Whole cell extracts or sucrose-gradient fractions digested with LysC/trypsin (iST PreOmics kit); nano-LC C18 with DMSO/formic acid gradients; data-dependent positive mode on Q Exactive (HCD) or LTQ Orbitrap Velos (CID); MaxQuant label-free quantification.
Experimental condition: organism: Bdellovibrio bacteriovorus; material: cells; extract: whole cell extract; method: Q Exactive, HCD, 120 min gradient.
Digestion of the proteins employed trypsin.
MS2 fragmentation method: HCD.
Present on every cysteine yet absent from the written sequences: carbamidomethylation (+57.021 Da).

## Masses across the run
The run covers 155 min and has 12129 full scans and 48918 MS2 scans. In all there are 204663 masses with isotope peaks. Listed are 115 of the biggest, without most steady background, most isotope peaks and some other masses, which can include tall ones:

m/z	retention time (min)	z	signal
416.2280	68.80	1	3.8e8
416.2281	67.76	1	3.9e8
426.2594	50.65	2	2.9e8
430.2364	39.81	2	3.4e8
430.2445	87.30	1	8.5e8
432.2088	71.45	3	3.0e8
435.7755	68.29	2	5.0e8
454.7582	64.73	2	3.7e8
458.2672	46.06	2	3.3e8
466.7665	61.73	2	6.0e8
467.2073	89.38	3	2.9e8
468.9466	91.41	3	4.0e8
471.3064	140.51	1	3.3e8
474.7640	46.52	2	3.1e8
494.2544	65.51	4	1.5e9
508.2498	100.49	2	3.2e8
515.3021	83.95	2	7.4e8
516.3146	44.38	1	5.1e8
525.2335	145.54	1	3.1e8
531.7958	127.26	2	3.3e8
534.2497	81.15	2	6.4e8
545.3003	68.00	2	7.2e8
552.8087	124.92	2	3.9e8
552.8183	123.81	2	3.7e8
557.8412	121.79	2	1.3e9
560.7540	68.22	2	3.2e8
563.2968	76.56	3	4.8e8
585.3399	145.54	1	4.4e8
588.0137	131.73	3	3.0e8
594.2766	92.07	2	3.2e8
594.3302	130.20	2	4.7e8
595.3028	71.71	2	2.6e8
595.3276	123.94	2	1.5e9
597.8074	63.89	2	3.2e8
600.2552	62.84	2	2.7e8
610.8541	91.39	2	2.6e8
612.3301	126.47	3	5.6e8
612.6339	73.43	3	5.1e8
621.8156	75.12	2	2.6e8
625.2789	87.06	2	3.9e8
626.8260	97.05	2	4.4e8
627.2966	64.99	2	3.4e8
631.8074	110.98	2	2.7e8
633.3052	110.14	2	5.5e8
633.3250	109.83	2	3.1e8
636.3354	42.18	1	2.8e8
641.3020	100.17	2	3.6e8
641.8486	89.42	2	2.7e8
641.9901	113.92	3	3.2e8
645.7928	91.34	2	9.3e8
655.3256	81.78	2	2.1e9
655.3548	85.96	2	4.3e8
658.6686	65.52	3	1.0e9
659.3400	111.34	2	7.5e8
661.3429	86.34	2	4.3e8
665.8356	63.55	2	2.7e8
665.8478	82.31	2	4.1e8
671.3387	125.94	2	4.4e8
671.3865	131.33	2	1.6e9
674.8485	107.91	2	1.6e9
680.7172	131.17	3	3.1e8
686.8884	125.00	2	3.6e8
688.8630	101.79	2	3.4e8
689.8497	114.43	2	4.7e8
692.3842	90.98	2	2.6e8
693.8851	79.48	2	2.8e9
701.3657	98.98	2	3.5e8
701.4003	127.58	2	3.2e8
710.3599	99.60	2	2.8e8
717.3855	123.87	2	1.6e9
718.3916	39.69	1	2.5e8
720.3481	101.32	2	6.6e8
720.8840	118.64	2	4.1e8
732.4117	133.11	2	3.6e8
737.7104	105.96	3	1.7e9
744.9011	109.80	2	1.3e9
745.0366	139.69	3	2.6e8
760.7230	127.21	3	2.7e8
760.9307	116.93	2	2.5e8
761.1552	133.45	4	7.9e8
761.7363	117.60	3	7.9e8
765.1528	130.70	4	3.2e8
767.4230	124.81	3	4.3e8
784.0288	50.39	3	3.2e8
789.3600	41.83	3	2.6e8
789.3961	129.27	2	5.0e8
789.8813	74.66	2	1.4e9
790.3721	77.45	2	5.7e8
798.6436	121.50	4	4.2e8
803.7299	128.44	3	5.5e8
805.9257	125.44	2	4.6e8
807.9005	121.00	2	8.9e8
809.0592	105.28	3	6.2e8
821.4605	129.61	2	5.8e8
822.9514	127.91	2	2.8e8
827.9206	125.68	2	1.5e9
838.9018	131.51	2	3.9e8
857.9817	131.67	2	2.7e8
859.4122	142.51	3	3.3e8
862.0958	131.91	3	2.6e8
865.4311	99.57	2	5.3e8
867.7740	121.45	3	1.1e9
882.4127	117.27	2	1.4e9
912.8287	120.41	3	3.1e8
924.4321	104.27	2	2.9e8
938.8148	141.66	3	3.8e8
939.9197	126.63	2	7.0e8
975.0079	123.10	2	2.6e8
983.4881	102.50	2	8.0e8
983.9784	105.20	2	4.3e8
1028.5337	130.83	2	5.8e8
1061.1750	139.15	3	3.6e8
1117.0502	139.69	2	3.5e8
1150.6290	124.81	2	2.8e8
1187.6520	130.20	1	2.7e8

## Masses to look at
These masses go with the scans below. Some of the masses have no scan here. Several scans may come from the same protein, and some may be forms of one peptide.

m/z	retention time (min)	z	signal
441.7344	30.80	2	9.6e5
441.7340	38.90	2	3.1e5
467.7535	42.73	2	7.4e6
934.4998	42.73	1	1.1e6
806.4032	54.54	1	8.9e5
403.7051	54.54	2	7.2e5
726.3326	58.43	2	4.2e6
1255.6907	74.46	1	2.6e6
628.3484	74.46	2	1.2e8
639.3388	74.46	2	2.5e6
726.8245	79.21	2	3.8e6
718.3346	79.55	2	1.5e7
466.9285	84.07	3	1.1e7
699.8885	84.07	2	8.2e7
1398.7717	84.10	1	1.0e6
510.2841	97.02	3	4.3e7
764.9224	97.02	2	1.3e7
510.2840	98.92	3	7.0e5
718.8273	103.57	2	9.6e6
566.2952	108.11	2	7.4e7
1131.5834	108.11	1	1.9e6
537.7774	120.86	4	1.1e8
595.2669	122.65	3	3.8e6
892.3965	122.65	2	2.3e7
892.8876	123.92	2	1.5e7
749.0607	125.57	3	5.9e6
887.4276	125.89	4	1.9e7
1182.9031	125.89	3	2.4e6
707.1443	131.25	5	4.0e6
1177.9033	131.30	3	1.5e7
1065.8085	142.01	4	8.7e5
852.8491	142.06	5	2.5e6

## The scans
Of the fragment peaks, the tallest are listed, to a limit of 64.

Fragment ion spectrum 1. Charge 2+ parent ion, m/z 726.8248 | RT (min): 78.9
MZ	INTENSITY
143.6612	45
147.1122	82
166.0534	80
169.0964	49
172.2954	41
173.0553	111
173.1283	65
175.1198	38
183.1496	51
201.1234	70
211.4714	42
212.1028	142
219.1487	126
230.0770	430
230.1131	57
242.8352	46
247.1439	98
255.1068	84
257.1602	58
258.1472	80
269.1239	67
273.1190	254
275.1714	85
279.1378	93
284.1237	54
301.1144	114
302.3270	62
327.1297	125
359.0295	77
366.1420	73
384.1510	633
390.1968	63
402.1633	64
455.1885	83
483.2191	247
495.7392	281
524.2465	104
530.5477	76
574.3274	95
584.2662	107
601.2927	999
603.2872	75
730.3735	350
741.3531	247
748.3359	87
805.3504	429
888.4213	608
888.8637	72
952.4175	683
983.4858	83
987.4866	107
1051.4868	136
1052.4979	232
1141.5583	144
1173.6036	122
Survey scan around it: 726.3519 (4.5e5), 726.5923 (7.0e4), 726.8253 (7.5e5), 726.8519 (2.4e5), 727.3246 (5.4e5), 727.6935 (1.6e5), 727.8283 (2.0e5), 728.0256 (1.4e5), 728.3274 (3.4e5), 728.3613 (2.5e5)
Assignments: y5 = 601.2927, y8 = 952.4175, b5-H2O = 384.1510, y8-CH4SO = 888.4213, b3 = 230.0770, y7 = 805.3504, a4 = 273.1190, b6-H2O = 483.2191, y7-CH4SO = 741.3531, internal PN = 212.1028, y9 = 1051.4868, internal VF-CO = 219.1487, internal PND = 327.1297, b4 = 301.1144, b2 = 173.0553, y5-NH3 = 584.2662, y9-CH4SO = 987.4866, internal VF = 247.1439, y6 = 748.3359, y2 = 275.1714, internal PNDQ = 455.1885, y1 = 147.1122, y2-NH3 = 258.1472, y11-H2O++ = 603.2872, internal TV = 201.1234, internal TV-CO = 173.1283, b5 = 402.1633, y3 = 390.1968, y2-H2O = 257.1602, internal GAT = 230.1131
Putative peptide: N(deam)GGATVFGM(ox)PNDQK, secure, 99%
From: 2-methylcitrate dehydratase (Bd2500, Q6MKA6)

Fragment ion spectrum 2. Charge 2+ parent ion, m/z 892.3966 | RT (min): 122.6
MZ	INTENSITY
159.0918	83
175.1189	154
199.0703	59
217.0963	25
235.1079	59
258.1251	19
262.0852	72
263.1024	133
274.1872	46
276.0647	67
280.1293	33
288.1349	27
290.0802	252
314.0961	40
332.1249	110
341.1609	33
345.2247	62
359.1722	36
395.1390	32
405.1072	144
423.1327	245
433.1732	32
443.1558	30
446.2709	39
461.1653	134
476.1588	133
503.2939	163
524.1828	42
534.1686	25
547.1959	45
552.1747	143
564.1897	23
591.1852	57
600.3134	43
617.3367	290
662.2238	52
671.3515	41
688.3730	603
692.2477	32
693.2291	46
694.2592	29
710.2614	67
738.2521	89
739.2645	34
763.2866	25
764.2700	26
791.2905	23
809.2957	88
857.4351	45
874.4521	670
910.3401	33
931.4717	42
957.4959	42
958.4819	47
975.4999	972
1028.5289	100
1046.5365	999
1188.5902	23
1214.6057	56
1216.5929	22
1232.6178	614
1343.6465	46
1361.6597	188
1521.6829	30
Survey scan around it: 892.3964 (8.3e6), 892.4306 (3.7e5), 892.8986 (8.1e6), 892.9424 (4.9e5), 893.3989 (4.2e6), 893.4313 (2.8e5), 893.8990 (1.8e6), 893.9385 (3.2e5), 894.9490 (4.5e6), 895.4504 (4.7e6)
Assignments: y10 = 1046.5365, y9 = 975.4999, y8 = 874.4521, y11 = 1232.6178, y7 = 688.3730, y6 = 617.3367, internal CE = 290.0802, b3 = 423.1327, y12 = 1361.6597, y5 = 503.2939, y1 = 175.1189, internal DCE = 405.1072, b4 = 552.1747, b2 = 263.1024, internal CEW = 476.1588, y10-H2O = 1028.5289, b5 = 738.2521, b6 = 809.2957, immonium W = 159.0918, internal CE-CO = 262.0852, internal DC = 276.0647, a5 = 710.2614, y3 = 345.2247, a2 = 235.1079, internal DCEW = 591.1852, y11-H2O = 1214.6057, y9-NH3 = 958.4819, y12-H2O = 1343.6465, y2 = 274.1872, internal CEWA = 547.1959, y6-NH3 = 600.3134, y9-H2O = 957.4959, a4 = 524.1828, y7-NH3 = 671.3515, y4 = 446.2709, internal WAT = 359.1722, internal WAT-H2O = 341.1609, b7 = 910.3401, a3 = 395.1390, y13 = 1521.6829, internal TW = 288.1349, b4-H2O = 534.1686, internal WA = 258.1251
Putative peptide: FDCEWATWANGTAVR, secure, 99%
From: 2-methylcitrate dehydratase (Bd2500, Q6MKA6)

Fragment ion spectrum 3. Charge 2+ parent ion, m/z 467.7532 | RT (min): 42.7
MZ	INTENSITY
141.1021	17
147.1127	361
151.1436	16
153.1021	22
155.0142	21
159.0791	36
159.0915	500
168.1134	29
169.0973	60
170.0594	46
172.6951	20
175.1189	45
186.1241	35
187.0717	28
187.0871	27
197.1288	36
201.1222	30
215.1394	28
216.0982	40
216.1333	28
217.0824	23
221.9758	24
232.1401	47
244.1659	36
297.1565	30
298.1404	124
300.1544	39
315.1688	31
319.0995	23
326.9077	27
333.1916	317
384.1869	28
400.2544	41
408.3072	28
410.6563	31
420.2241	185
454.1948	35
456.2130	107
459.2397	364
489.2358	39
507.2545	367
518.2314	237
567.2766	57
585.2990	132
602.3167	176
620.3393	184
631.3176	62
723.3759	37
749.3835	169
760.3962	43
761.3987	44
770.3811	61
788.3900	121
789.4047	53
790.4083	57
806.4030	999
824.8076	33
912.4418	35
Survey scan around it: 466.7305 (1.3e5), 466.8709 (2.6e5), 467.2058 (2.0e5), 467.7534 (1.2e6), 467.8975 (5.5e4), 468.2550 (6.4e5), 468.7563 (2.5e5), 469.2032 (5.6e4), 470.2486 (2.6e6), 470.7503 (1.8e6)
Assignments: y7 = 806.4030, immonium W = 159.0915, y4 = 507.2545, parent-NH3++ = 459.2397, y1 = 147.1127, y2 = 333.1916, y3 = 420.2241, y5 = 620.3393, b6 = 602.3167, y6 = 749.3835, b3-NH3 = 298.1404, b7 = 788.3900, b7-H2O = 770.3811, b2-NH3 = 169.0973, a7 = 760.3962, internal GEI = 300.1544, b2 = 186.1241, b3 = 315.1688, b3-H2O = 297.1565, internal IS = 201.1222, b2-H2O = 168.1134, internal GE = 187.0717
Putative peptide: KGEISSWK, secure, 99%
From: 2-methylcitrate dehydratase (Bd2500, Q6MKA6)

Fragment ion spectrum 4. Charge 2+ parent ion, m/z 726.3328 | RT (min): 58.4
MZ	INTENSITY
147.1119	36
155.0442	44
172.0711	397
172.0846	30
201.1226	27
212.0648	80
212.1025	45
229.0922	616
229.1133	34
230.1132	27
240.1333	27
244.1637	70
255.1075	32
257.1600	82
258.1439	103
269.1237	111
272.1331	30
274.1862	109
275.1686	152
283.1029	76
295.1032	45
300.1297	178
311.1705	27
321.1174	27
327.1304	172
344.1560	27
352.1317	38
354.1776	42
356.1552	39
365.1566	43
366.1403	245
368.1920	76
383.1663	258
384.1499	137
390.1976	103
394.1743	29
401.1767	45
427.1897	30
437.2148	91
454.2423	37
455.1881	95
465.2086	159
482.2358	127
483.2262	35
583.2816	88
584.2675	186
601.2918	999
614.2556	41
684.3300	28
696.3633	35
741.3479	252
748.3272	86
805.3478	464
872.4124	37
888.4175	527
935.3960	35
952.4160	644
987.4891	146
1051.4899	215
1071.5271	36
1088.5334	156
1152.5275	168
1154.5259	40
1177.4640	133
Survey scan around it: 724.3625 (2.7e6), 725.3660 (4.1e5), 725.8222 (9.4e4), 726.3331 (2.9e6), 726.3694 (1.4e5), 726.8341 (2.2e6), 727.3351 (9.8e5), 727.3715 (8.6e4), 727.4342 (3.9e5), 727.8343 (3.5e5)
Against scan 1, the neutral mass is about 0.98 Da lighter. Recurring here: scan 1's y1, y2, y3, y5, y6, y7, y8 and y9. Moved by the same mass: that scan's b2 to 172.0711, b3 to 229.0922, b4 to 300.1297, b5 to 401.1767.
Assignments: y5 = 601.2918, y8 = 952.4160, b3 = 229.0922, y8-CH4SO = 888.4175, y7 = 805.3478, b2 = 172.0711, b5-H2O = 383.1663, y7-CH4SO = 741.3479, y9 = 1051.4899, y5-NH3 = 584.2675, b4 = 300.1297, internal PND = 327.1304, y10 = 1152.5275, y10-CH4SO = 1088.5334, y2 = 275.1686, y9-CH4SO = 987.4891, b5-NH3 = 384.1499, b6-H2O = 482.2358, y3 = 390.1976, y2-NH3 = 258.1439, internal PNDQ = 455.1881, y5-H2O = 583.2816, y6 = 748.3272, y2-H2O = 257.1600, b3-NH3 = 212.0648, b4-NH3 = 283.1029, internal PN = 212.1025, b5 = 401.1767, b2-NH3 = 155.0442, internal FGM(ox) = 352.1317, y1 = 147.1119, y8-NH3 = 935.3960, a4 = 272.1331, y7-H2O++ = 394.1743, y6-CH4SO = 684.3300, internal GAT = 230.1132, internal TV = 201.1226
Putative peptide: NGGATVFGM(ox)PNDQK, secure, 99%
From: 2-methylcitrate dehydratase (Bd2500, Q6MKA6)

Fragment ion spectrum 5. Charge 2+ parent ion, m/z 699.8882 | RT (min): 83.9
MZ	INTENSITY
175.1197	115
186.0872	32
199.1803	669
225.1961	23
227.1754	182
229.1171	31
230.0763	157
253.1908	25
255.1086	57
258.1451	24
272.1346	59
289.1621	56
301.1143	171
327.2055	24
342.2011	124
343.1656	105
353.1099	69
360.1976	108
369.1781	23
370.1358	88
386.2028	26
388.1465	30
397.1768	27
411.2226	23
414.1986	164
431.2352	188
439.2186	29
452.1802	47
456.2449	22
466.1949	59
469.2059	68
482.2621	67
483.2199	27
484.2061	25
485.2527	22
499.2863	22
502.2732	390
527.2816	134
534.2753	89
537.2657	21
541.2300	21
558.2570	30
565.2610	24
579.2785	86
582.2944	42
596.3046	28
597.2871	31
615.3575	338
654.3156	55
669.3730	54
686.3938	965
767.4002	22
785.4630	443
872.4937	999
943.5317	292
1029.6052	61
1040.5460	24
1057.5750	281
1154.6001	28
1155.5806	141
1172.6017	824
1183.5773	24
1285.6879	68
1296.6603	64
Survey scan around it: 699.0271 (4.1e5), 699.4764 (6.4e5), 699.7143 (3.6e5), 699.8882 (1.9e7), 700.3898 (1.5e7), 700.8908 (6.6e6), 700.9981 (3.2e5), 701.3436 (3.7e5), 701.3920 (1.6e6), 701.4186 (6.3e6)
Assignments: y9 = 872.4937, y7 = 686.3938, y12 = 1172.6017, a2 = 199.1803, y8 = 785.4630, y5 = 502.2732, y6 = 615.3575, y10 = 943.5317, y11 = 1057.5750, y4 = 431.2352, b2 = 227.1754, internal DNA = 301.1143, internal IDNA = 414.1986, internal DN = 230.0763, y12-NH3 = 1155.5806, b5 = 527.2816, b3 = 342.2011, y1 = 175.1197, y3 = 360.1976, y13 = 1285.6879, y2-NH3 = 272.1346, y2 = 289.1621, y7-NH3 = 669.3730, internal NA = 186.0872, b6-NH3 = 597.2871, internal ID = 229.1171, internal DNAS = 388.1465, b4-NH3 = 439.2186, b6-H2O = 596.3046, y12-H2O = 1154.6001, y11-NH3 = 1040.5460, internal ASV = 258.1451, internal AIAA = 327.2055, a5 = 499.2863, b4 = 456.2449, b8-NH3 = 767.4002
Putative peptide: IIDNASVAIAAANR, secure, 99%
From: 2-methylcitrate dehydratase (Bd2500, Q6MKA6)

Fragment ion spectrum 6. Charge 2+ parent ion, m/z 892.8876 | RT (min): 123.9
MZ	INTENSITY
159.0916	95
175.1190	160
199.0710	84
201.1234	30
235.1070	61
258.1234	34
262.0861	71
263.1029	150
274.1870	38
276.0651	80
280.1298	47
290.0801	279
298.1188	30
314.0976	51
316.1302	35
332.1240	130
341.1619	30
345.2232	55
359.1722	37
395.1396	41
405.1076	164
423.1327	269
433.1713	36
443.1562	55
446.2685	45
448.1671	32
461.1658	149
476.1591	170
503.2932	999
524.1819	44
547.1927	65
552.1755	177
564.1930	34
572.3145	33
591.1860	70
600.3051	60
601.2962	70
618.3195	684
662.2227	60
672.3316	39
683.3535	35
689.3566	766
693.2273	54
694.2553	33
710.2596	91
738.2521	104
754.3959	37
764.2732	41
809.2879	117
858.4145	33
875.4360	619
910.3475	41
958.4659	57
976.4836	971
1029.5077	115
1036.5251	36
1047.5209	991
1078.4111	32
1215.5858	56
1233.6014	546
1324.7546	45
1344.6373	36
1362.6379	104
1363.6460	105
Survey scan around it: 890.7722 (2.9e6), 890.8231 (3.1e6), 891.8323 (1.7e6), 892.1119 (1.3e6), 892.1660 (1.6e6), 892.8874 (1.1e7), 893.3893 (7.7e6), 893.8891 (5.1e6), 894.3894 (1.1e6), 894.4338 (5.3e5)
Compared with scan 2, this peptide measures about 0.98 Da heavier. Recurring here: that scan's b5, b6, b7, y1, y2, y3, y4 and y5. Moved by the same mass: scan 2's y6 to 618.3195, y7 to 689.3566, y8 to 875.4360, y9 to 976.4836, y10 to 1047.5209.
Assignments: y5 = 503.2932, y10 = 1047.5209, y9 = 976.4836, y7 = 689.3566, y6 = 618.3195, y8 = 875.4360, y11 = 1233.6014, internal CE = 290.0801, b3 = 423.1327, b4 = 552.1755, internal CEW = 476.1591, internal DCE = 405.1076, y1 = 175.1190, b2 = 263.1029, b6 = 809.2879, y10-H2O = 1029.5077, y12 iso1 = 1363.6460, b5 = 738.2521, y12 = 1362.6379, immonium W = 159.0916, a5 = 710.2596, internal DC = 276.0651, internal CE-CO = 262.0861, y6-NH3 = 601.2962, internal DCEW = 591.1860, internal CEWA = 547.1927, a2 = 235.1070, y6-H2O = 600.3051, y9-H2O = 958.4659, y11-H2O = 1215.5858, y3 = 345.2232, y4 = 446.2685, a4 = 524.1819, a3 = 395.1396, b7 = 910.3475, y7-NH3 = 672.3316, y2 = 274.1870, internal WAT = 359.1722, y12-H2O = 1344.6373, internal EW = 316.1302, internal WA = 258.1234, y8-NH3 = 858.4145, b8-H2O = 1078.4111, internal WAT-H2O = 341.1619, internal EW-H2O = 298.1188
Putative peptide: FDCEWATWAN(deam)GTAVR, secure, 99%
From: 2-methylcitrate dehydratase (Bd2500, Q6MKA6)

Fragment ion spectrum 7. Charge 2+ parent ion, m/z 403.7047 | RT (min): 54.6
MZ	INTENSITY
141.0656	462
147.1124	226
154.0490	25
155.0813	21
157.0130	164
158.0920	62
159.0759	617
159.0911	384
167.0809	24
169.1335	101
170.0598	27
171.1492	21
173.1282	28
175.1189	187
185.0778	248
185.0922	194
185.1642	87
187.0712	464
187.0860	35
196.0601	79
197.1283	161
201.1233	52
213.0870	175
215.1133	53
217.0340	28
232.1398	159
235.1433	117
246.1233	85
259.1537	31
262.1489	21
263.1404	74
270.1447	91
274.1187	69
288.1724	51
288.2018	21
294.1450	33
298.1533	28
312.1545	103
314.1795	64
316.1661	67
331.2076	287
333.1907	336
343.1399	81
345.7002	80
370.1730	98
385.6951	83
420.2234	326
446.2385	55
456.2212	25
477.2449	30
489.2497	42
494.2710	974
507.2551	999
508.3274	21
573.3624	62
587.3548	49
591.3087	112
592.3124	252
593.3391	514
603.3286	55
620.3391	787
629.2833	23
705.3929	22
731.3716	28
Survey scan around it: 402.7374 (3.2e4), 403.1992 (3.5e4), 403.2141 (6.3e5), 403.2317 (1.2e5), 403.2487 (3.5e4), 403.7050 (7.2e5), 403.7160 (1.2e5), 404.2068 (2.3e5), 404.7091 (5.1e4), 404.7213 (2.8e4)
Compared with scan 3, the neutral mass is about 128.10 Da lighter. Shared peaks include that scan's y1, y2, y3, y4 and y5. Shifted by that mass: scan 3's b3 to 187.0712 (b2 here).
Assignments: y4 = 507.2551, y5 = 620.3391, a2 = 159.0759, b2 = 187.0712, immonium W = 159.0911, y2 = 333.1907, y3 = 420.2234, y1 = 147.1124, internal SW-CO = 246.1233, internal SW = 274.1187, y2-NH3 = 316.1661, internal IS = 201.1233, y4-H2O = 489.2497, y6-H2O = 731.3716, internal IS-CO = 173.1282
Putative peptide: GEISSWK, secure, 99%
From: 2-methylcitrate dehydratase (Bd2500, Q6MKA6)

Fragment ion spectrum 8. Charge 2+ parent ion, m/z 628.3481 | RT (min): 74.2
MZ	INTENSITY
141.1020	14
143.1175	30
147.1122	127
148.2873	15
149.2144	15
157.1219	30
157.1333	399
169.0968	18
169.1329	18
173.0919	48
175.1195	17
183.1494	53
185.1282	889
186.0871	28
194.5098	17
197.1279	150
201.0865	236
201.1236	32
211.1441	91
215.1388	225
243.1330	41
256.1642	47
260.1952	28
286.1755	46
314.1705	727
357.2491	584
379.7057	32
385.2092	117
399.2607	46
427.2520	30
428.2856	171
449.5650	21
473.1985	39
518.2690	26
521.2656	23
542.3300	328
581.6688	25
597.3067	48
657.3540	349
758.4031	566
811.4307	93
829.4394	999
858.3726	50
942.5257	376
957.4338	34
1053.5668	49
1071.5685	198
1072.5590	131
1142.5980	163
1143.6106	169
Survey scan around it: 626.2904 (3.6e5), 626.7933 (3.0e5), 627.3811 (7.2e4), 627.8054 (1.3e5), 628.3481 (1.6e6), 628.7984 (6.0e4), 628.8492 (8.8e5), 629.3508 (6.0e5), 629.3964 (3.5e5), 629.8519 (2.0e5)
Assignments: y8 = 829.4394, b2 = 185.1282, b3 = 314.1705, y3 = 357.2491, y7 = 758.4031, a2 = 157.1333, y9 = 942.5257, y6 = 657.3540, y5 = 542.3300, internal AE = 201.0865, internal EI-CO = 215.1388, y10 = 1071.5685, y4 = 428.2856, y11 iso1 = 1143.6106, y11 = 1142.5980, y1 = 147.1122, internal AEIA = 385.2092, y8-H2O = 811.4307, internal PI = 211.1441, internal PI-CO = 183.1494, y10-H2O = 1053.5668, internal AT = 173.0919, a4 = 399.2607, a3 = 286.1755, internal EI = 243.1330, y7++ = 379.7057, b4 = 427.2520, y2 = 260.1952, internal NA = 186.0871, internal AP = 169.0968, internal AP-CO = 141.1020
Putative peptide: IAEIATDNAPIK, secure, 99%
From: 2-methylcitrate dehydratase (Bd2500, Q6MKA6)

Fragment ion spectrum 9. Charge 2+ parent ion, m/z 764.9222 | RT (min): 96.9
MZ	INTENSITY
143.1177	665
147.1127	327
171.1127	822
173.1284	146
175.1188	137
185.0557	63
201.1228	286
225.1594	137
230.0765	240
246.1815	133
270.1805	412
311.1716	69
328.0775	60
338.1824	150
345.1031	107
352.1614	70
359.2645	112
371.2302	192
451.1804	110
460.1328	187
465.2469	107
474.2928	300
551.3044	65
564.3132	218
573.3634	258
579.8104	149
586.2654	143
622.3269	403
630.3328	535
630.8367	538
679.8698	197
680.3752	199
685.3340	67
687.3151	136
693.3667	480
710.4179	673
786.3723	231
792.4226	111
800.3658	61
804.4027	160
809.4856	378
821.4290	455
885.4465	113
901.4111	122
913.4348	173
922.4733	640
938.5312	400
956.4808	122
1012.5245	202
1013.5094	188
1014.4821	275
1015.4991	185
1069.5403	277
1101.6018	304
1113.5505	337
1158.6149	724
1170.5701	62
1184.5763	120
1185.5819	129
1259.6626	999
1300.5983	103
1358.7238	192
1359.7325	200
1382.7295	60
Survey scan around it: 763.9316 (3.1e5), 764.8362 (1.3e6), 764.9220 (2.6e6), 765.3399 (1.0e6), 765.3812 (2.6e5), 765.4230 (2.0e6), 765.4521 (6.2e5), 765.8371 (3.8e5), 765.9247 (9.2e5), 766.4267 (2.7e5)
Assignments: y11 = 1259.6626, b2 = 171.1127, y10 = 1158.6149, y6 = 710.4179, a2 = 143.1177, y11++ iso1 = 630.8367, y11++ = 630.3328, b3 = 270.1805, y8 = 938.5312, y7 = 809.4856, y1 = 147.1127, y9 = 1101.6018, y4 = 474.2928, internal VT = 201.1228, y5 = 573.3634, y12 iso1 = 1359.7325, y12++ iso1 = 680.3752, y12++ = 679.8698, b4 = 371.2302, y12 = 1358.7238, y10++ = 579.8104, internal VT-CO = 173.1284, y2 = 246.1815, b9 = 956.4808, y3 = 359.2645, internal TGYE = 451.1804, internal EVHV = 465.2469, internal HVD = 352.1614, y9++ = 551.3044, b11 = 1170.5701, b13 = 1382.7295
Putative peptide: GIVTGYEVHVDLVK, uncertain, 50%; else GLVTGYEVHVDLVK, uncertain, 50%
Leucine and isoleucine cannot be told apart here.
From: 2-methylcitrate dehydratase (Bd2500, Q6MKA6)
Probable co-eluting peptide: DNDDFTQAGNLYR (2+, m/z 764.84): y1 = 175.1188, b2 = 230.0765, y2 = 338.1824, b3 = 345.1031, b4 = 460.1328, y5 = 622.3269, y6 = 693.3667, y7 = 821.4290, y8 = 922.4733, y9 = 1069.5403, y10 = 1184.5763

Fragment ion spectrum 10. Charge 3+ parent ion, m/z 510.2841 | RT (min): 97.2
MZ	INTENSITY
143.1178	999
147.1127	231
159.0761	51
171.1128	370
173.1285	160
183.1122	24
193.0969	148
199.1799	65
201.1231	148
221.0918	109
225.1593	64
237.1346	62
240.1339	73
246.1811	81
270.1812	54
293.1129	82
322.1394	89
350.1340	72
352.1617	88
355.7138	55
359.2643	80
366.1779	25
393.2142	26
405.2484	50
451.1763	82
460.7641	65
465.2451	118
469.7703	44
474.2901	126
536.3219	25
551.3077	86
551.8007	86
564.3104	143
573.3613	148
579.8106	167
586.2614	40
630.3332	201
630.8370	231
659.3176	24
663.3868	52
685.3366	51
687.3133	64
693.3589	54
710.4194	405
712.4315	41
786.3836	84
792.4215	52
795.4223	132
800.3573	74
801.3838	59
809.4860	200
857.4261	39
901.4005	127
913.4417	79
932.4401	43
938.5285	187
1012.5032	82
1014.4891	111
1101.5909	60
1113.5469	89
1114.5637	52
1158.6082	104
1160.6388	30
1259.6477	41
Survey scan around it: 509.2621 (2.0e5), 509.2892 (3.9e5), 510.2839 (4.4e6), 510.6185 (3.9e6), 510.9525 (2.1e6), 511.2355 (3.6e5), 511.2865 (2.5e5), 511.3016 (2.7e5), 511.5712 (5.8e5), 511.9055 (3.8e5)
Assignments: a2 = 143.1178, y6 = 710.4194, b2 = 171.1128, y1 = 147.1127, y11++ iso1 = 630.8370, y11++ = 630.3332, y7 = 809.4860, y8 = 938.5285, y10++ = 579.8106, internal VT-CO = 173.1285, y5 = 573.3613, internal VT = 201.1231, internal GY-CO = 193.0969, y4 = 474.2901, internal EVHV = 465.2451, internal GY = 221.0918, y10 = 1158.6082, internal TGY = 322.1394, internal HVD = 352.1617, y9++ = 551.3077, internal YE = 293.1129, y2 = 246.1811, y3 = 359.2643, internal GYE = 350.1340, y8-H2O++ = 460.7641, internal VH = 237.1346, y9 = 1101.5909, y6++ = 355.7138, b3 = 270.1812, internal TG = 159.0761, y7++ = 405.2484, y8++ = 469.7703, y11 = 1259.6477, internal EVH = 366.1779, internal VT-H2O = 183.1122
Putative peptide: GIVTGYEVHVDLVK, uncertain, 50%; else GLVTGYEVHVDLVK, uncertain, 50%
Leucine and isoleucine cannot be told apart here.
From: 2-methylcitrate dehydratase (Bd2500, Q6MKA6)

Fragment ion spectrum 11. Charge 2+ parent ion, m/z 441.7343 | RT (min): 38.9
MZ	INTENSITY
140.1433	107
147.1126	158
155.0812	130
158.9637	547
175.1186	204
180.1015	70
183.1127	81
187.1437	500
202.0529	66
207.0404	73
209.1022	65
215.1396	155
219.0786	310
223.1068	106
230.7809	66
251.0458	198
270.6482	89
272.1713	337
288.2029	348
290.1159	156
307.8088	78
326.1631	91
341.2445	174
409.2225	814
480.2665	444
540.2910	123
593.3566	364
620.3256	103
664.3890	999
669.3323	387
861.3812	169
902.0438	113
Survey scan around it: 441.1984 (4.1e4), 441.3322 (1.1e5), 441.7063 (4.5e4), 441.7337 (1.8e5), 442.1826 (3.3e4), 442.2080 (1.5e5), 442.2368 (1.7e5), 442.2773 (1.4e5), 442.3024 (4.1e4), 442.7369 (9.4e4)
Assignments: y6 = 664.3890, y4 = 480.2665, y5 = 593.3566, y2 = 272.1713, b2 = 219.0786, y1 = 175.1186, b3 = 290.1159, b2-CH4SO = 155.0812, internal AH = 209.1022
Putative peptide: AM(ox)AIAHPR, uncertain, 50%; else AM(ox)ALAHPR, uncertain, 50%
Leucine and isoleucine cannot be told apart here.
From: 2-methylcitrate dehydratase (Bd2500, Q6MKA6)

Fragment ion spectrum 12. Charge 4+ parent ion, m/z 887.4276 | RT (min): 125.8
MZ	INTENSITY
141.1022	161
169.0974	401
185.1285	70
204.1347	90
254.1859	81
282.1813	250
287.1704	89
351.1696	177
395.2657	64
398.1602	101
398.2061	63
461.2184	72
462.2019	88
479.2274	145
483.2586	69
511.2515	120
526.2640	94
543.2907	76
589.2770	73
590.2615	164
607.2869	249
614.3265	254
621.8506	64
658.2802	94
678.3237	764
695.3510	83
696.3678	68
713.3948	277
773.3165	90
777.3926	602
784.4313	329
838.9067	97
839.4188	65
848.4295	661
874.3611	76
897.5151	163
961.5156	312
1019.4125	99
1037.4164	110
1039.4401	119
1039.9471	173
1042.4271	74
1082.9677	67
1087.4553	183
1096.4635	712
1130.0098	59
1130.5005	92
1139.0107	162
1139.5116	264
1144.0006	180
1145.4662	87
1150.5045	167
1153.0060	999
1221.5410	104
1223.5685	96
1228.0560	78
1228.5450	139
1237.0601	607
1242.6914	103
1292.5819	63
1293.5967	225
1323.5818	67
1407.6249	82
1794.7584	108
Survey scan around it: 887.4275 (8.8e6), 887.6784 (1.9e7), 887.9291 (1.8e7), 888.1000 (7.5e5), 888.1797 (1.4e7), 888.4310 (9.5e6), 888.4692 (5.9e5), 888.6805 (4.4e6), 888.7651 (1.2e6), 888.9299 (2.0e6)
Assignments: b20++ = 1153.0060, y6 = 678.3237, b19++ = 1096.4635, y8 = 848.4295, b22++ = 1237.0601, y7 = 777.3926, internal PA = 169.0974, y8-CH4SO = 784.4313, y9 = 961.5156, y7-CH4SO = 713.3948, y6-CH4SO = 614.3265, internal IPA = 282.1813, y5 = 607.2869, b23++ = 1293.5967, b19-H2O++ = 1087.4553, b20-H2O++ = 1144.0006, y3 = 351.1696, b18++ iso1 = 1039.9471, b9 = 1150.5045, y5-NH3 = 590.2615, y9-CH4SO = 897.5151, internal PA-CO = 141.1022, y4 = 479.2274, b22-NH3++ = 1228.5450, internal PADNI = 511.2515, b18++ = 1039.4401, b8 = 1037.4164, b15 = 1794.7584, b10 = 1221.5410, y12 = 1242.6914, b8-H2O = 1019.4125, b5 = 658.2802, b6 = 773.3165, y2 = 204.1347, y3-CH4SO = 287.1704, y4-NH3 = 462.2019, b22-H2O++ = 1228.0560, y5-CH4SO = 543.2907, b7 = 874.3611, y4-H2O = 461.2184, internal LA = 185.1285, y12++ = 621.8506, internal IPAI = 395.2657, b11 = 1292.5819
Putative peptide: ELDYHDTYLAADYSHPADNIPAILAVAQQM(ox)GK, secure, 99%
From: 2-methylcitrate dehydratase (Bd2500, Q6MKA6)

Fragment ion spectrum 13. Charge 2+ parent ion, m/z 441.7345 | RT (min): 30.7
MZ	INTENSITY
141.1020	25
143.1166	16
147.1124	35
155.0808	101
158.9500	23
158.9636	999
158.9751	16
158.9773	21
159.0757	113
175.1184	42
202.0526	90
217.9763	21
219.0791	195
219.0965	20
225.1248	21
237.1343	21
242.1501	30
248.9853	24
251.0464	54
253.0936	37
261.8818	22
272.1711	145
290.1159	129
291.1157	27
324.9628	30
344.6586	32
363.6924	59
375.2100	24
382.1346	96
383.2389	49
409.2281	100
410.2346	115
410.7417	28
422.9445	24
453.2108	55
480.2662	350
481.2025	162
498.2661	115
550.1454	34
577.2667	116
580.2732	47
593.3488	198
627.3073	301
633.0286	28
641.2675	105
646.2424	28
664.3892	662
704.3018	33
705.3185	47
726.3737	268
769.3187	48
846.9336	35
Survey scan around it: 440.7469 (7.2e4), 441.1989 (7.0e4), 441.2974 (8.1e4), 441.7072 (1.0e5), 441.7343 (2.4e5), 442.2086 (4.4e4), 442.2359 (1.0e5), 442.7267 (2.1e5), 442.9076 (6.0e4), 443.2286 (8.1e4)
Assignments: y6 = 664.3892, y4 = 480.2662, y5 = 593.3488, b2 = 219.0791, y2 = 272.1711, b3 = 290.1159, b2-CH4SO = 155.0808, y3 = 409.2281, y1 = 175.1184
Putative peptide: AM(ox)AIAHPR, uncertain, 50%; else AM(ox)ALAHPR, uncertain, 50%
Leucine and isoleucine cannot be told apart here.
From: 2-methylcitrate dehydratase (Bd2500, Q6MKA6)

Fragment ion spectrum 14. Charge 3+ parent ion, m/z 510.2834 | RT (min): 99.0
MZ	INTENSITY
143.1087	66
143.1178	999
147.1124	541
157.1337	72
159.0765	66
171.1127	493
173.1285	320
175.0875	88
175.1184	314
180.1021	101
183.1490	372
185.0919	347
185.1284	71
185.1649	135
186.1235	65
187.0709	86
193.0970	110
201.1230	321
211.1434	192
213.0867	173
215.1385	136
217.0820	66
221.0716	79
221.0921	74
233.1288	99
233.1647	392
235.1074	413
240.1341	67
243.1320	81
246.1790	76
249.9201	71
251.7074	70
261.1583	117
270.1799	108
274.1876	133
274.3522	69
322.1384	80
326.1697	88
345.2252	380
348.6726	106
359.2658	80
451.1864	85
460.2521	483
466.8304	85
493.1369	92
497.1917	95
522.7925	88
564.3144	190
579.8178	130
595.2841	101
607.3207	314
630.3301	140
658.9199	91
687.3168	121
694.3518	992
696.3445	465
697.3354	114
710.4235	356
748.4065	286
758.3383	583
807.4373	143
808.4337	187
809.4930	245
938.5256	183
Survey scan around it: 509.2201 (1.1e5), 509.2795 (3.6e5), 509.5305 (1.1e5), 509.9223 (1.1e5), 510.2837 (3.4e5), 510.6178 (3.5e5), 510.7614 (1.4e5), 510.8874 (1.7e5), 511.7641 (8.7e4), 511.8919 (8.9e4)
Assignments: a2 = 143.1178, y1 = 147.1124, b2 = 171.1127, y6 = 710.4235, y7 = 809.4930, y8 = 938.5256, y11++ = 630.3301, y10++ = 579.8178, b3 = 270.1799, y3 = 359.2658, internal TGY = 322.1384, y2 = 246.1790
Putative peptide: GIVTGYEVHVDLVK, uncertain, 50%; else GLVTGYEVHVDLVK, uncertain, 50%
Leucine and isoleucine cannot be told apart here.
From: 2-methylcitrate dehydratase (Bd2500, Q6MKA6)

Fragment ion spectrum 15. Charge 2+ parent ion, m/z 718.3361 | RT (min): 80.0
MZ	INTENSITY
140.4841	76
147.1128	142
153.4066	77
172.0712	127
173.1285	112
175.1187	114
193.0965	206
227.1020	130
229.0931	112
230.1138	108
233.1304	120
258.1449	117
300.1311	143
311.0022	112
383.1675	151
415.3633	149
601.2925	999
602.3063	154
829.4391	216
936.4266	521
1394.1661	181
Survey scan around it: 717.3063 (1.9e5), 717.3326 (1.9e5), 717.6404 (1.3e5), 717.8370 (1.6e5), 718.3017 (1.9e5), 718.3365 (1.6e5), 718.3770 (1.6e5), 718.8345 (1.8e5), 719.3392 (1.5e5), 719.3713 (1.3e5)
Against scan 4, the neutral mass is about 15.99 Da lighter. The peaks in common include scan 4's b2, b3, b4, y1 and y5. Shifted by that mass: scan 4's y8 to 936.4266.
Assignments: y5 = 601.2925, y8 = 936.4266, b5-H2O = 383.1675, b4 = 300.1311, y1 = 147.1128, b2 = 172.0712, y2-NH3 = 258.1449, b3 = 229.0931, internal GAT = 230.1138
Putative peptide: NGGATVFGMPNDQK, probable, 90%
From: 2-methylcitrate dehydratase (Bd2500, Q6MKA6)

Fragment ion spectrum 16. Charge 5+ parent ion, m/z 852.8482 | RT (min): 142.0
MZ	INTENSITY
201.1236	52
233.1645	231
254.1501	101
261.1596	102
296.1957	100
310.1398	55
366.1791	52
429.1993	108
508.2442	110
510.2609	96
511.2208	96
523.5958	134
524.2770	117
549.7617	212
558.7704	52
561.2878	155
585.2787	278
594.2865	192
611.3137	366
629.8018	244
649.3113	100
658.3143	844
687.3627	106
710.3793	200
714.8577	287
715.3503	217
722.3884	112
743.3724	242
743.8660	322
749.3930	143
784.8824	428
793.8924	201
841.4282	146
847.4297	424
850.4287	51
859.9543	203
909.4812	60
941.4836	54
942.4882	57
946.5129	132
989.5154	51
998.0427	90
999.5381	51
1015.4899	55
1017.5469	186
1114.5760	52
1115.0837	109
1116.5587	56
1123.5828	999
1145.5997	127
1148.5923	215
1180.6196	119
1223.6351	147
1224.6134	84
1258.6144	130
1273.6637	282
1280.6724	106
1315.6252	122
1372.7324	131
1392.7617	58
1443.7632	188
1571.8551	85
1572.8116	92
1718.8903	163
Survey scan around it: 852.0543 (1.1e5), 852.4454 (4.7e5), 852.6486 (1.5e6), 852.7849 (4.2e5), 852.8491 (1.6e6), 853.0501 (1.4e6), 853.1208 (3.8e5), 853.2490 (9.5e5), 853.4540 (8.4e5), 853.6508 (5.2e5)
Assignments: y20++ = 1123.5828, b13++ = 658.3143, b16-H2O++ = 784.8824, y7 = 847.4297, y5 = 611.3137, b14++ = 714.8577, y11 = 1273.6637, b11-H2O++ = 585.2787, b12++ = 629.8018, b15++ = 743.3724, b10-H2O++ = 549.7617, y15++ = 859.9543, b16++ = 793.8924, y6 = 710.3793, b11++ = 594.2865, y13 = 1443.7632, y9 = 1017.5469, y15 = 1718.8903, y22++ = 1223.6351, b17-H2O++ = 841.4282, y20+++ = 749.3930, y8 = 946.5129, y12 = 1372.7324, b12 = 1258.6144, y10 = 1145.5997, b13 = 1315.6252, y4 = 524.2770, y13++ = 722.3884, b9++ = 508.2442, y20-NH3++ = 1115.0837, internal PTET = 429.1993, b6 = 687.3627, b13-H2O++ = 649.3113, b20-H2O++ = 998.0427, y14 = 1571.8551, y16++ = 909.4812, b9 = 1015.4899, b19-H2O++ = 941.4836, b10++ = 558.7704, b3 = 366.1791, internal LS = 201.1236, y20-H2O++ = 1114.5760, y9-H2O = 999.5381, b17++ = 850.4287
Putative peptide: DHIAHLCPATAAGIGTLLSLPTETVFQAVQQAVHVSFTTR at M+2, secure, 99%
From: 2-methylcitrate dehydratase (Bd2500, Q6MKA6)

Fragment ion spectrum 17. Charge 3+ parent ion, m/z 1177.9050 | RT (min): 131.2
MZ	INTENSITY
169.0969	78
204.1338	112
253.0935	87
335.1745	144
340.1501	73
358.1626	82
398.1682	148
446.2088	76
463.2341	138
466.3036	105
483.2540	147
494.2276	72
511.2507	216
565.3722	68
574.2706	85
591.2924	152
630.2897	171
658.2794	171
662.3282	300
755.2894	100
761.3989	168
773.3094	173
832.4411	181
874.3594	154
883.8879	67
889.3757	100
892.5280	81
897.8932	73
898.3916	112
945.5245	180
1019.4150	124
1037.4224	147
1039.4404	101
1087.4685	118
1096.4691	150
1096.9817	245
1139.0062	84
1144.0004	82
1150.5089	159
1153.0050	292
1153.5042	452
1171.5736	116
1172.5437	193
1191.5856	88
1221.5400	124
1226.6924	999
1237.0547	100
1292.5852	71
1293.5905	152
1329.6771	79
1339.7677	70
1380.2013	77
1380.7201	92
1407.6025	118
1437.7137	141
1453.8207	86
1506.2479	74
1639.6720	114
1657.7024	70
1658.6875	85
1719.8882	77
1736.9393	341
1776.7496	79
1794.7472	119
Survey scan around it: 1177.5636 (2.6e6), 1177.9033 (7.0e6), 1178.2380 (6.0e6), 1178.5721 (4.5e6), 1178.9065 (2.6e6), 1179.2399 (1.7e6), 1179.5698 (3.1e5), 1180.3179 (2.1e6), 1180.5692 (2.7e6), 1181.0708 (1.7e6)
Assignments: y12 = 1226.6924, b20++ iso1 = 1153.5042, y17 = 1736.9393, y6 = 662.3282, b20++ = 1153.0050, internal PADNI = 511.2507, y8 = 832.4411, y9 = 945.5245, b6 = 773.3094, a5 = 630.2897, b5 = 658.2794, y7 = 761.3989, b9 = 1150.5089, b7 = 874.3594, b23++ = 1293.5905, y5 = 591.2924, b19++ = 1096.4691, internal PADN = 398.1682, b8 = 1037.4224, y3 = 335.1745, y4 = 463.2341, b8-H2O = 1019.4150, b10 = 1221.5400, b15 = 1794.7472, b12 = 1407.6025, b19-H2O++ = 1087.4685, parent-H2O+++ = 1171.5736, b14-H2O = 1639.6720, y2 = 204.1338, b15++ iso1 = 898.3916, internal PAILA = 466.3036, b18++ = 1039.4404, b22++ = 1237.0547, b6-H2O = 755.2894, internal HD = 253.0935, y14 = 1453.8207, y5-NH3 = 574.2706, b20-H2O++ = 1144.0004, b3 = 358.1626, b15-H2O = 1776.7496, internal PA = 169.0969, y17-NH3 = 1719.8882, y4-NH3 = 446.2088, b15++ = 897.8932, b3-H2O = 340.1501, b11 = 1292.5852, y13 = 1339.7677, b14 = 1657.7024, internal PAILAV = 565.3722
Putative peptide: ELDYHDTYLAADYSHPADNIPAILAVAQQMGK at M+1, secure, 99%
From: 2-methylcitrate dehydratase (Bd2500, Q6MKA6)

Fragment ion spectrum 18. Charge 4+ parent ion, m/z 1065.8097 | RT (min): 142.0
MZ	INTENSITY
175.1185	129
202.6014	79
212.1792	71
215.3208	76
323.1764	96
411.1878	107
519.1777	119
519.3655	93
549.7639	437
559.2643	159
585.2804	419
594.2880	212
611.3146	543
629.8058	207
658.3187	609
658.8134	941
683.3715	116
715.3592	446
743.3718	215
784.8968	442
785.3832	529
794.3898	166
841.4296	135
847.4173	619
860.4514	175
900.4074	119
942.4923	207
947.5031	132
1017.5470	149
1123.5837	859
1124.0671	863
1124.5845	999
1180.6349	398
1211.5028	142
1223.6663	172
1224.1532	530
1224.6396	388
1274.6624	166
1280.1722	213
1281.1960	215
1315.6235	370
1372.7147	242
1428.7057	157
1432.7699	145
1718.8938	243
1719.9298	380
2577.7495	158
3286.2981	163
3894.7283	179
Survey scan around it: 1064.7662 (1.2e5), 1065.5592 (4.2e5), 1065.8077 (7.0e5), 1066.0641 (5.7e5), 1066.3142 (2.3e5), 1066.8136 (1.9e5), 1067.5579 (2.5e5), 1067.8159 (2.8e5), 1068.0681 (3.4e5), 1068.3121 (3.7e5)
Assignments: y20++ = 1123.5837, b13++ = 658.3187, y5 = 611.3146, b16-H2O++ = 784.8968, b10-H2O++ = 549.7639, b11-H2O++ = 585.2804, b13 = 1315.6235, y15 = 1718.8938, y12 = 1372.7147, b15++ = 743.3718, y23++ = 1280.1722, b11++ = 594.2880, b12++ = 629.8058, y36+++ = 1274.6624, b14 = 1428.7057, y9 = 1017.5470, b17-H2O++ = 841.4296, y1 = 175.1185
Putative peptide: DHIAHLCPATAAGIGTLLSLPTETVFQAVQQAVHVSFTTR at M+2, probable, 90%
From: 2-methylcitrate dehydratase (Bd2500, Q6MKA6)

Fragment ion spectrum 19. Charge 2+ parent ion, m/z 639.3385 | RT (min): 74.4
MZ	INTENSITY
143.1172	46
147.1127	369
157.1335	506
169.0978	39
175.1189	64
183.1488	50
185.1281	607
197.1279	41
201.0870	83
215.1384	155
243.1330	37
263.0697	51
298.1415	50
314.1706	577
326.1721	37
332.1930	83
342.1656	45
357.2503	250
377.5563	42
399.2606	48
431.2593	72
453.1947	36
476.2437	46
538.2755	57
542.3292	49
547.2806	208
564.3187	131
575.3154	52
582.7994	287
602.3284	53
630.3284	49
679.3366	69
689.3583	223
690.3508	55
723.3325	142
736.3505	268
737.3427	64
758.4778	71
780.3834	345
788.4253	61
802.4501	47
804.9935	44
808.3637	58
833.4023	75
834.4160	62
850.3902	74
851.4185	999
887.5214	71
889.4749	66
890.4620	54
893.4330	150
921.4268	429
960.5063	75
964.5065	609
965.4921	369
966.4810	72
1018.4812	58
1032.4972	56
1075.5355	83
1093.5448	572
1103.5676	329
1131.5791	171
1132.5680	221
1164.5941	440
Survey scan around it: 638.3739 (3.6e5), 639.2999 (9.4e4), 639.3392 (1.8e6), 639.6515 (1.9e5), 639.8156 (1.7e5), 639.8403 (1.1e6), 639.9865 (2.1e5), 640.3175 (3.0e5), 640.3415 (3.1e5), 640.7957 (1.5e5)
Against scan 8, this peptide measures about 21.98 Da heavier. Recurring here: scan 8's b2, b3, y1, y3 and y5. Shifted by that mass: scan 8's y6 to 679.3366, y7 to 780.3834, y8 to 851.4185, y9 to 964.5065, y10 to 1093.5448.
Assignments: y8 = 851.4185, y9 = 964.5065, b2 = 185.1281, b3 = 314.1706, y10 = 1093.5448, a2 = 157.1335, y11 = 1164.5941, b9 = 921.4268, y1 = 147.1127, y7 = 780.3834, a11 = 1103.5676, y11++ = 582.7994, b7 = 736.3505, y3 = 357.2503, y10++ = 547.2806, b11 = 1131.5791, internal EI-CO = 215.1384, a9 = 893.4330, y10-H2O = 1075.5355, internal AE = 201.0870, y8-H2O = 833.4023, b8 = 850.3902, y6 = 679.3366, b10 = 1018.4812, y10-H2O++ = 538.2755, parent-H2O++ = 630.3284, y5 = 542.3292, internal AP = 169.0978, internal EI = 243.1330
Putative peptide: IAEIATDNAPIK + a sodium ion in place of a proton (+21.982 Da) (site open), probable, 90%
From: 2-methylcitrate dehydratase (Bd2500, Q6MKA6)

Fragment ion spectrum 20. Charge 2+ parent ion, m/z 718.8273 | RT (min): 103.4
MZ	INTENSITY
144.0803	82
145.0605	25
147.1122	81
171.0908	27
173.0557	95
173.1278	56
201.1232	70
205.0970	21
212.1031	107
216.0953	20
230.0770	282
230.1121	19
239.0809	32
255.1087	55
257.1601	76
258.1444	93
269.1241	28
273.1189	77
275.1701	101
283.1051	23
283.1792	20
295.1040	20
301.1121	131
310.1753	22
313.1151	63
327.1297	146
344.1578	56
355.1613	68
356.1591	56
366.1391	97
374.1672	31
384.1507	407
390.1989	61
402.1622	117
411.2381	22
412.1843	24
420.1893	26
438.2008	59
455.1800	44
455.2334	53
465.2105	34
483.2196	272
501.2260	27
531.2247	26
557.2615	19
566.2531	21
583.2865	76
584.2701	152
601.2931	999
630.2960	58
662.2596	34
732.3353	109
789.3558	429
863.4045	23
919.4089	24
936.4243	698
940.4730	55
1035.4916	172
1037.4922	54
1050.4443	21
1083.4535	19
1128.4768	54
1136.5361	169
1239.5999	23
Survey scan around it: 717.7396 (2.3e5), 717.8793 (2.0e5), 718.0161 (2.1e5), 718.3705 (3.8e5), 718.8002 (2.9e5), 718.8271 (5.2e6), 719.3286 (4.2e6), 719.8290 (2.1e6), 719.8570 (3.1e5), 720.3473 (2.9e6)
Compared with scan 15, the neutral mass is about 0.98 Da heavier. The peaks in common include that scan's y1, y5 and y8. Shifted by that mass: scan 15's b2 to 173.0557, b3 to 230.0770, b4 to 301.1121.
Assignments: y5 = 601.2931, y8 = 936.4243, y7 = 789.3558, b5-H2O = 384.1507, b3 = 230.0770, b6-H2O = 483.2196, y9 = 1035.4916, y10 = 1136.5361, y5-NH3 = 584.2701, internal PND = 327.1297, b4 = 301.1121, b5 = 402.1622, y6 = 732.3353, internal PN = 212.1031, y2 = 275.1701, b2 = 173.0557, y2-NH3 = 258.1444, y1 = 147.1122, a4 = 273.1189, y2-H2O = 257.1601, y5-H2O = 583.2865, internal TV = 201.1232, y3 = 390.1989, b7-H2O = 630.2960, internal TV-CO = 173.1278, a5 = 374.1672, b6 = 501.2260, a2 = 145.0605, b4-H2O = 283.1051, internal FG = 205.0970, internal GAT = 230.1121
Putative peptide: N(deam)GGATVFGMPNDQK, secure, 99%
From: 2-methylcitrate dehydratase (Bd2500, Q6MKA6)

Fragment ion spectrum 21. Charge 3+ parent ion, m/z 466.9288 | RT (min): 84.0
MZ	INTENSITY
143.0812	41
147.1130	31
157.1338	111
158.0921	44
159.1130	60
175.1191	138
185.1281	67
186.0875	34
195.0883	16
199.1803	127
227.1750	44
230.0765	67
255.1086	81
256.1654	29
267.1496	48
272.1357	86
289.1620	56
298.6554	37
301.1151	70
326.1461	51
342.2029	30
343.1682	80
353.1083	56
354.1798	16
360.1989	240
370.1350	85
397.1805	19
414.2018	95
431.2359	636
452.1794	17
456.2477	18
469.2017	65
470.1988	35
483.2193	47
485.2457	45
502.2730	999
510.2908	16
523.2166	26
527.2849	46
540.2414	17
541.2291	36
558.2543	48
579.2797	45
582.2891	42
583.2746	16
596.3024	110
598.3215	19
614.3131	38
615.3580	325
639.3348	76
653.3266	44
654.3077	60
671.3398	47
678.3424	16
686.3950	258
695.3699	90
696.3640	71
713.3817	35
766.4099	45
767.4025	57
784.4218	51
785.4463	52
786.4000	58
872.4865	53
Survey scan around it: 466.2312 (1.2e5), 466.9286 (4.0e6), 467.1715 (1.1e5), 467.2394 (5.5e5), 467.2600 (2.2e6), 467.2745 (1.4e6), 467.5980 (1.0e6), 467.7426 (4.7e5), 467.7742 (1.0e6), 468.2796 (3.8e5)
Same neutral mass as scan 5, in a different charge state and at about the same time. The peaks in common include scan 5's b5, y1, y2, y3, y4, y5, y6 and y7.
Assignments: y5 = 502.2730, y4 = 431.2359, y6 = 615.3580, y7 = 686.3950, y3 = 360.1989, y1 = 175.1191, a2 = 199.1803, internal AI-CO = 157.1338, b6-H2O = 596.3024, internal IDNA = 414.2018, b7-H2O = 695.3699, y2-NH3 = 272.1357, internal DNA = 301.1151, internal DN = 230.0765, internal AI = 185.1281, y2 = 289.1620, b8 = 784.4218, b5 = 527.2849, y5-NH3 = 485.2457, b8-H2O = 766.4099, b2 = 227.1750, y1-NH3 = 158.0921, internal AA = 143.0812, b6 = 614.3131, b7 = 713.3817, internal NA = 186.0875, b3 = 342.2029, internal AIA = 256.1654, b4 = 456.2477
Putative peptide: IIDNASVAIAAANR, secure, 99%
From: 2-methylcitrate dehydratase (Bd2500, Q6MKA6)

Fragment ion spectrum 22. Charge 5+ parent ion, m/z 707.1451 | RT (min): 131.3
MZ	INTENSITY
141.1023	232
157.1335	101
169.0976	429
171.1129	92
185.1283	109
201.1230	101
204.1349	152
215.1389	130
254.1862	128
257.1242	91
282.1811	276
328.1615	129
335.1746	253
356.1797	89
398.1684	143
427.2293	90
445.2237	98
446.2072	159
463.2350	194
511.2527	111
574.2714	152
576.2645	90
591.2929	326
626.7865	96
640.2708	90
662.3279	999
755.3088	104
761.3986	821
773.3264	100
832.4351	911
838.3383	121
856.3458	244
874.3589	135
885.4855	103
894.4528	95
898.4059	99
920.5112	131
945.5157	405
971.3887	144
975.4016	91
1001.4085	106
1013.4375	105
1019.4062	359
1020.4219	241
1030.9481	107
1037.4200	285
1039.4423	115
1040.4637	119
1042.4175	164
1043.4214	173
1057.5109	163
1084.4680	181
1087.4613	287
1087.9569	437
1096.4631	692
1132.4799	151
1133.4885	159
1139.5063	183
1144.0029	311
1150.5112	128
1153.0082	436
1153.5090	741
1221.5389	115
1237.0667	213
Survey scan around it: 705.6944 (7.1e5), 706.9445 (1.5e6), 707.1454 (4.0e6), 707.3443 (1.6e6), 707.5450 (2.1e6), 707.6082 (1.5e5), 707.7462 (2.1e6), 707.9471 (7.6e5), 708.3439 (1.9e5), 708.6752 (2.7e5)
Assignments: y6 = 662.3279, y8 = 832.4351, y7 = 761.3986, b20++ iso1 = 1153.5090, b19++ = 1096.4631, b19-NH3++ = 1087.9569, b20++ = 1153.0082, internal PA = 169.0976, y9 = 945.5157, b8-H2O = 1019.4062, y5 = 591.2929, b20-H2O++ = 1144.0029, b19-H2O++ = 1087.4613, b8 = 1037.4200, internal IPA = 282.1811, y3 = 335.1746, b7-H2O = 856.3458, internal PA-CO = 141.1023, b22++ = 1237.0667, y4 = 463.2350, y4-NH3 = 446.2072, y2 = 204.1349, y5-NH3 = 574.2714, internal PADN = 398.1684, b7 = 874.3589, a2 = 215.1389, internal AQQ = 328.1615, b9 = 1150.5112, b10 = 1221.5389, b18++ = 1039.4423, internal PADNI = 511.2527, internal LA = 185.1283, b6-H2O = 755.3088, internal LA-CO = 157.1335, y4-H2O = 445.2237, internal AV = 171.1129, internal QQ = 257.1242, internal VAQQ = 427.2293, b5-H2O = 640.2708
Putative peptide: ELDYHDTYLAADYSHPADNIPAILAVAQQMGK at M+1, secure, 99%
From: 2-methylcitrate dehydratase (Bd2500, Q6MKA6)

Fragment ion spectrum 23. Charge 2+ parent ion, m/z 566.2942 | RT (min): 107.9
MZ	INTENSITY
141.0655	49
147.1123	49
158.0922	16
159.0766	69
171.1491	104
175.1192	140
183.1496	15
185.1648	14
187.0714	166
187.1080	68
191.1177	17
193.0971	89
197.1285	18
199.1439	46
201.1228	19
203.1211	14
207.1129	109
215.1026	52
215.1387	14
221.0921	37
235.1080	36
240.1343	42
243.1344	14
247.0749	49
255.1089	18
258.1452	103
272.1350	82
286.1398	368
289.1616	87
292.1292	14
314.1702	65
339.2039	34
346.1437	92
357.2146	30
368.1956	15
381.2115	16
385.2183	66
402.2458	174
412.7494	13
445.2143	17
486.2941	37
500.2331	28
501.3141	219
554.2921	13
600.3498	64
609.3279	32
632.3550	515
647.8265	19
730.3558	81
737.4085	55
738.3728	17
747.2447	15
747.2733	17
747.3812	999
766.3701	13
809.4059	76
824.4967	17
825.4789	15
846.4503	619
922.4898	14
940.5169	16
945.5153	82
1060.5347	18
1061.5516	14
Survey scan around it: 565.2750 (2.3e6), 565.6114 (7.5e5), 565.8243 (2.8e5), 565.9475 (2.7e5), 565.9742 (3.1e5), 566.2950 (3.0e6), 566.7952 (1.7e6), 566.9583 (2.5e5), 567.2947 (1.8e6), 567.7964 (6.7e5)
Assignments: y6 = 747.3812, y7 = 846.4503, y5 = 632.3550, b3 = 286.1398, y4 = 501.3141, y3 = 402.2458, b2 = 187.0714, y1 = 175.1192, internal VV-CO = 171.1491, a3 = 258.1452, internal VDM = 346.1437, y2 = 289.1616, y8 = 945.5153, y2-NH3 = 272.1350, a2 = 159.0766, internal DV-CO = 187.1080, y3-NH3 = 385.2183, internal DVV = 314.1702, internal DV = 215.1026, internal DM = 247.0749, internal VV = 199.1439, b5 = 500.2331, internal VVDM = 445.2143, y1-NH3 = 158.0922
Putative peptide: ADVVDMVINR, secure, 99%
From: 2-methylcitrate dehydratase (Bd2500, Q6MKA6)

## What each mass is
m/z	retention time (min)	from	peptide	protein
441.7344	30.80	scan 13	AM(ox)AIAHPR (I or L uncertain)	2-methylcitrate dehydratase (Q6MKA6)
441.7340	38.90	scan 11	AM(ox)AIAHPR (I or L uncertain)	2-methylcitrate dehydratase (Q6MKA6)
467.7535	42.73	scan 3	KGEISSWK	2-methylcitrate dehydratase (Q6MKA6)
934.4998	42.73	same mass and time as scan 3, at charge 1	KGEISSWK	2-methylcitrate dehydratase (Q6MKA6)
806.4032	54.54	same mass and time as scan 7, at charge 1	GEISSWK	2-methylcitrate dehydratase (Q6MKA6)
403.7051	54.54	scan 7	GEISSWK	2-methylcitrate dehydratase (Q6MKA6)
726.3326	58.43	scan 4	NGGATVFGM(ox)PNDQK	2-methylcitrate dehydratase (Q6MKA6)
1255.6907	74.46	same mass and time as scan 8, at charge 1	IAEIATDNAPIK	2-methylcitrate dehydratase (Q6MKA6)
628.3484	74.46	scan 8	IAEIATDNAPIK	2-methylcitrate dehydratase (Q6MKA6)
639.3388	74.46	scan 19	IAEIATDNAPIK with a sodium ion in place of a proton (+21.982 Da); the site is not settled	2-methylcitrate dehydratase (Q6MKA6)
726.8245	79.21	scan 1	N(deam)GGATVFGM(ox)PNDQK	2-methylcitrate dehydratase (Q6MKA6)
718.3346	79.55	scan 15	NGGATVFGMPNDQK	2-methylcitrate dehydratase (Q6MKA6)
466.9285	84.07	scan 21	IIDNASVAIAAANR	2-methylcitrate dehydratase (Q6MKA6)
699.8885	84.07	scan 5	IIDNASVAIAAANR	2-methylcitrate dehydratase (Q6MKA6)
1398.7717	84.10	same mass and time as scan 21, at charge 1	IIDNASVAIAAANR	2-methylcitrate dehydratase (Q6MKA6)
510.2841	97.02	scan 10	GIVTGYEVHVDLVK (I or L uncertain)	2-methylcitrate dehydratase (Q6MKA6)
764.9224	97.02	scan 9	GIVTGYEVHVDLVK (I or L uncertain)	2-methylcitrate dehydratase (Q6MKA6)
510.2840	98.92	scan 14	GIVTGYEVHVDLVK (I or L uncertain)	2-methylcitrate dehydratase (Q6MKA6)
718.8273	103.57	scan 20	N(deam)GGATVFGMPNDQK	2-methylcitrate dehydratase (Q6MKA6)
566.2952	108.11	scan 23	ADVVDMVINR	2-methylcitrate dehydratase (Q6MKA6)
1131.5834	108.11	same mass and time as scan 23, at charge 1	ADVVDMVINR	2-methylcitrate dehydratase (Q6MKA6)
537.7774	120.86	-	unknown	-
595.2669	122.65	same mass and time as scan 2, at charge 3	FDCEWATWANGTAVR	2-methylcitrate dehydratase (Q6MKA6)
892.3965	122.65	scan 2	FDCEWATWANGTAVR	2-methylcitrate dehydratase (Q6MKA6)
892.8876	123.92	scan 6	FDCEWATWAN(deam)GTAVR	2-methylcitrate dehydratase (Q6MKA6)
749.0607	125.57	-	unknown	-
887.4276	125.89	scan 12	ELDYHDTYLAADYSHPADNIPAILAVAQQM(ox)GK	2-methylcitrate dehydratase (Q6MKA6)
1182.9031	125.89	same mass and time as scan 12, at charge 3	ELDYHDTYLAADYSHPADNIPAILAVAQQM(ox)GK	2-methylcitrate dehydratase (Q6MKA6)
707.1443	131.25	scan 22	ELDYHDTYLAADYSHPADNIPAILAVAQQMGK at M+1	2-methylcitrate dehydratase (Q6MKA6)
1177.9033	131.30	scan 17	ELDYHDTYLAADYSHPADNIPAILAVAQQMGK at M+1	2-methylcitrate dehydratase (Q6MKA6)
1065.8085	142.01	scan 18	DHIAHLCPATAAGIGTLLSLPTETVFQAVQQAVHVSFTTR at M+2	2-methylcitrate dehydratase (Q6MKA6)
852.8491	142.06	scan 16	DHIAHLCPATAAGIGTLLSLPTETVFQAVQQAVHVSFTTR at M+2	2-methylcitrate dehydratase (Q6MKA6)

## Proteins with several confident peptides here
- Scans 1, 2, 3, 4, 5, 6, 7, 8, 9, 10, 11, 12, 13, 14, 15, 16, 17, 18, 19, 20, 21, 22 and 23: 11 peptides of 2-methylcitrate dehydratase (Bd2500, Q6MKA6). These scans cover residues 25-60, 68-136, 144-157, 167-206 and 210-217 of its 502 residues.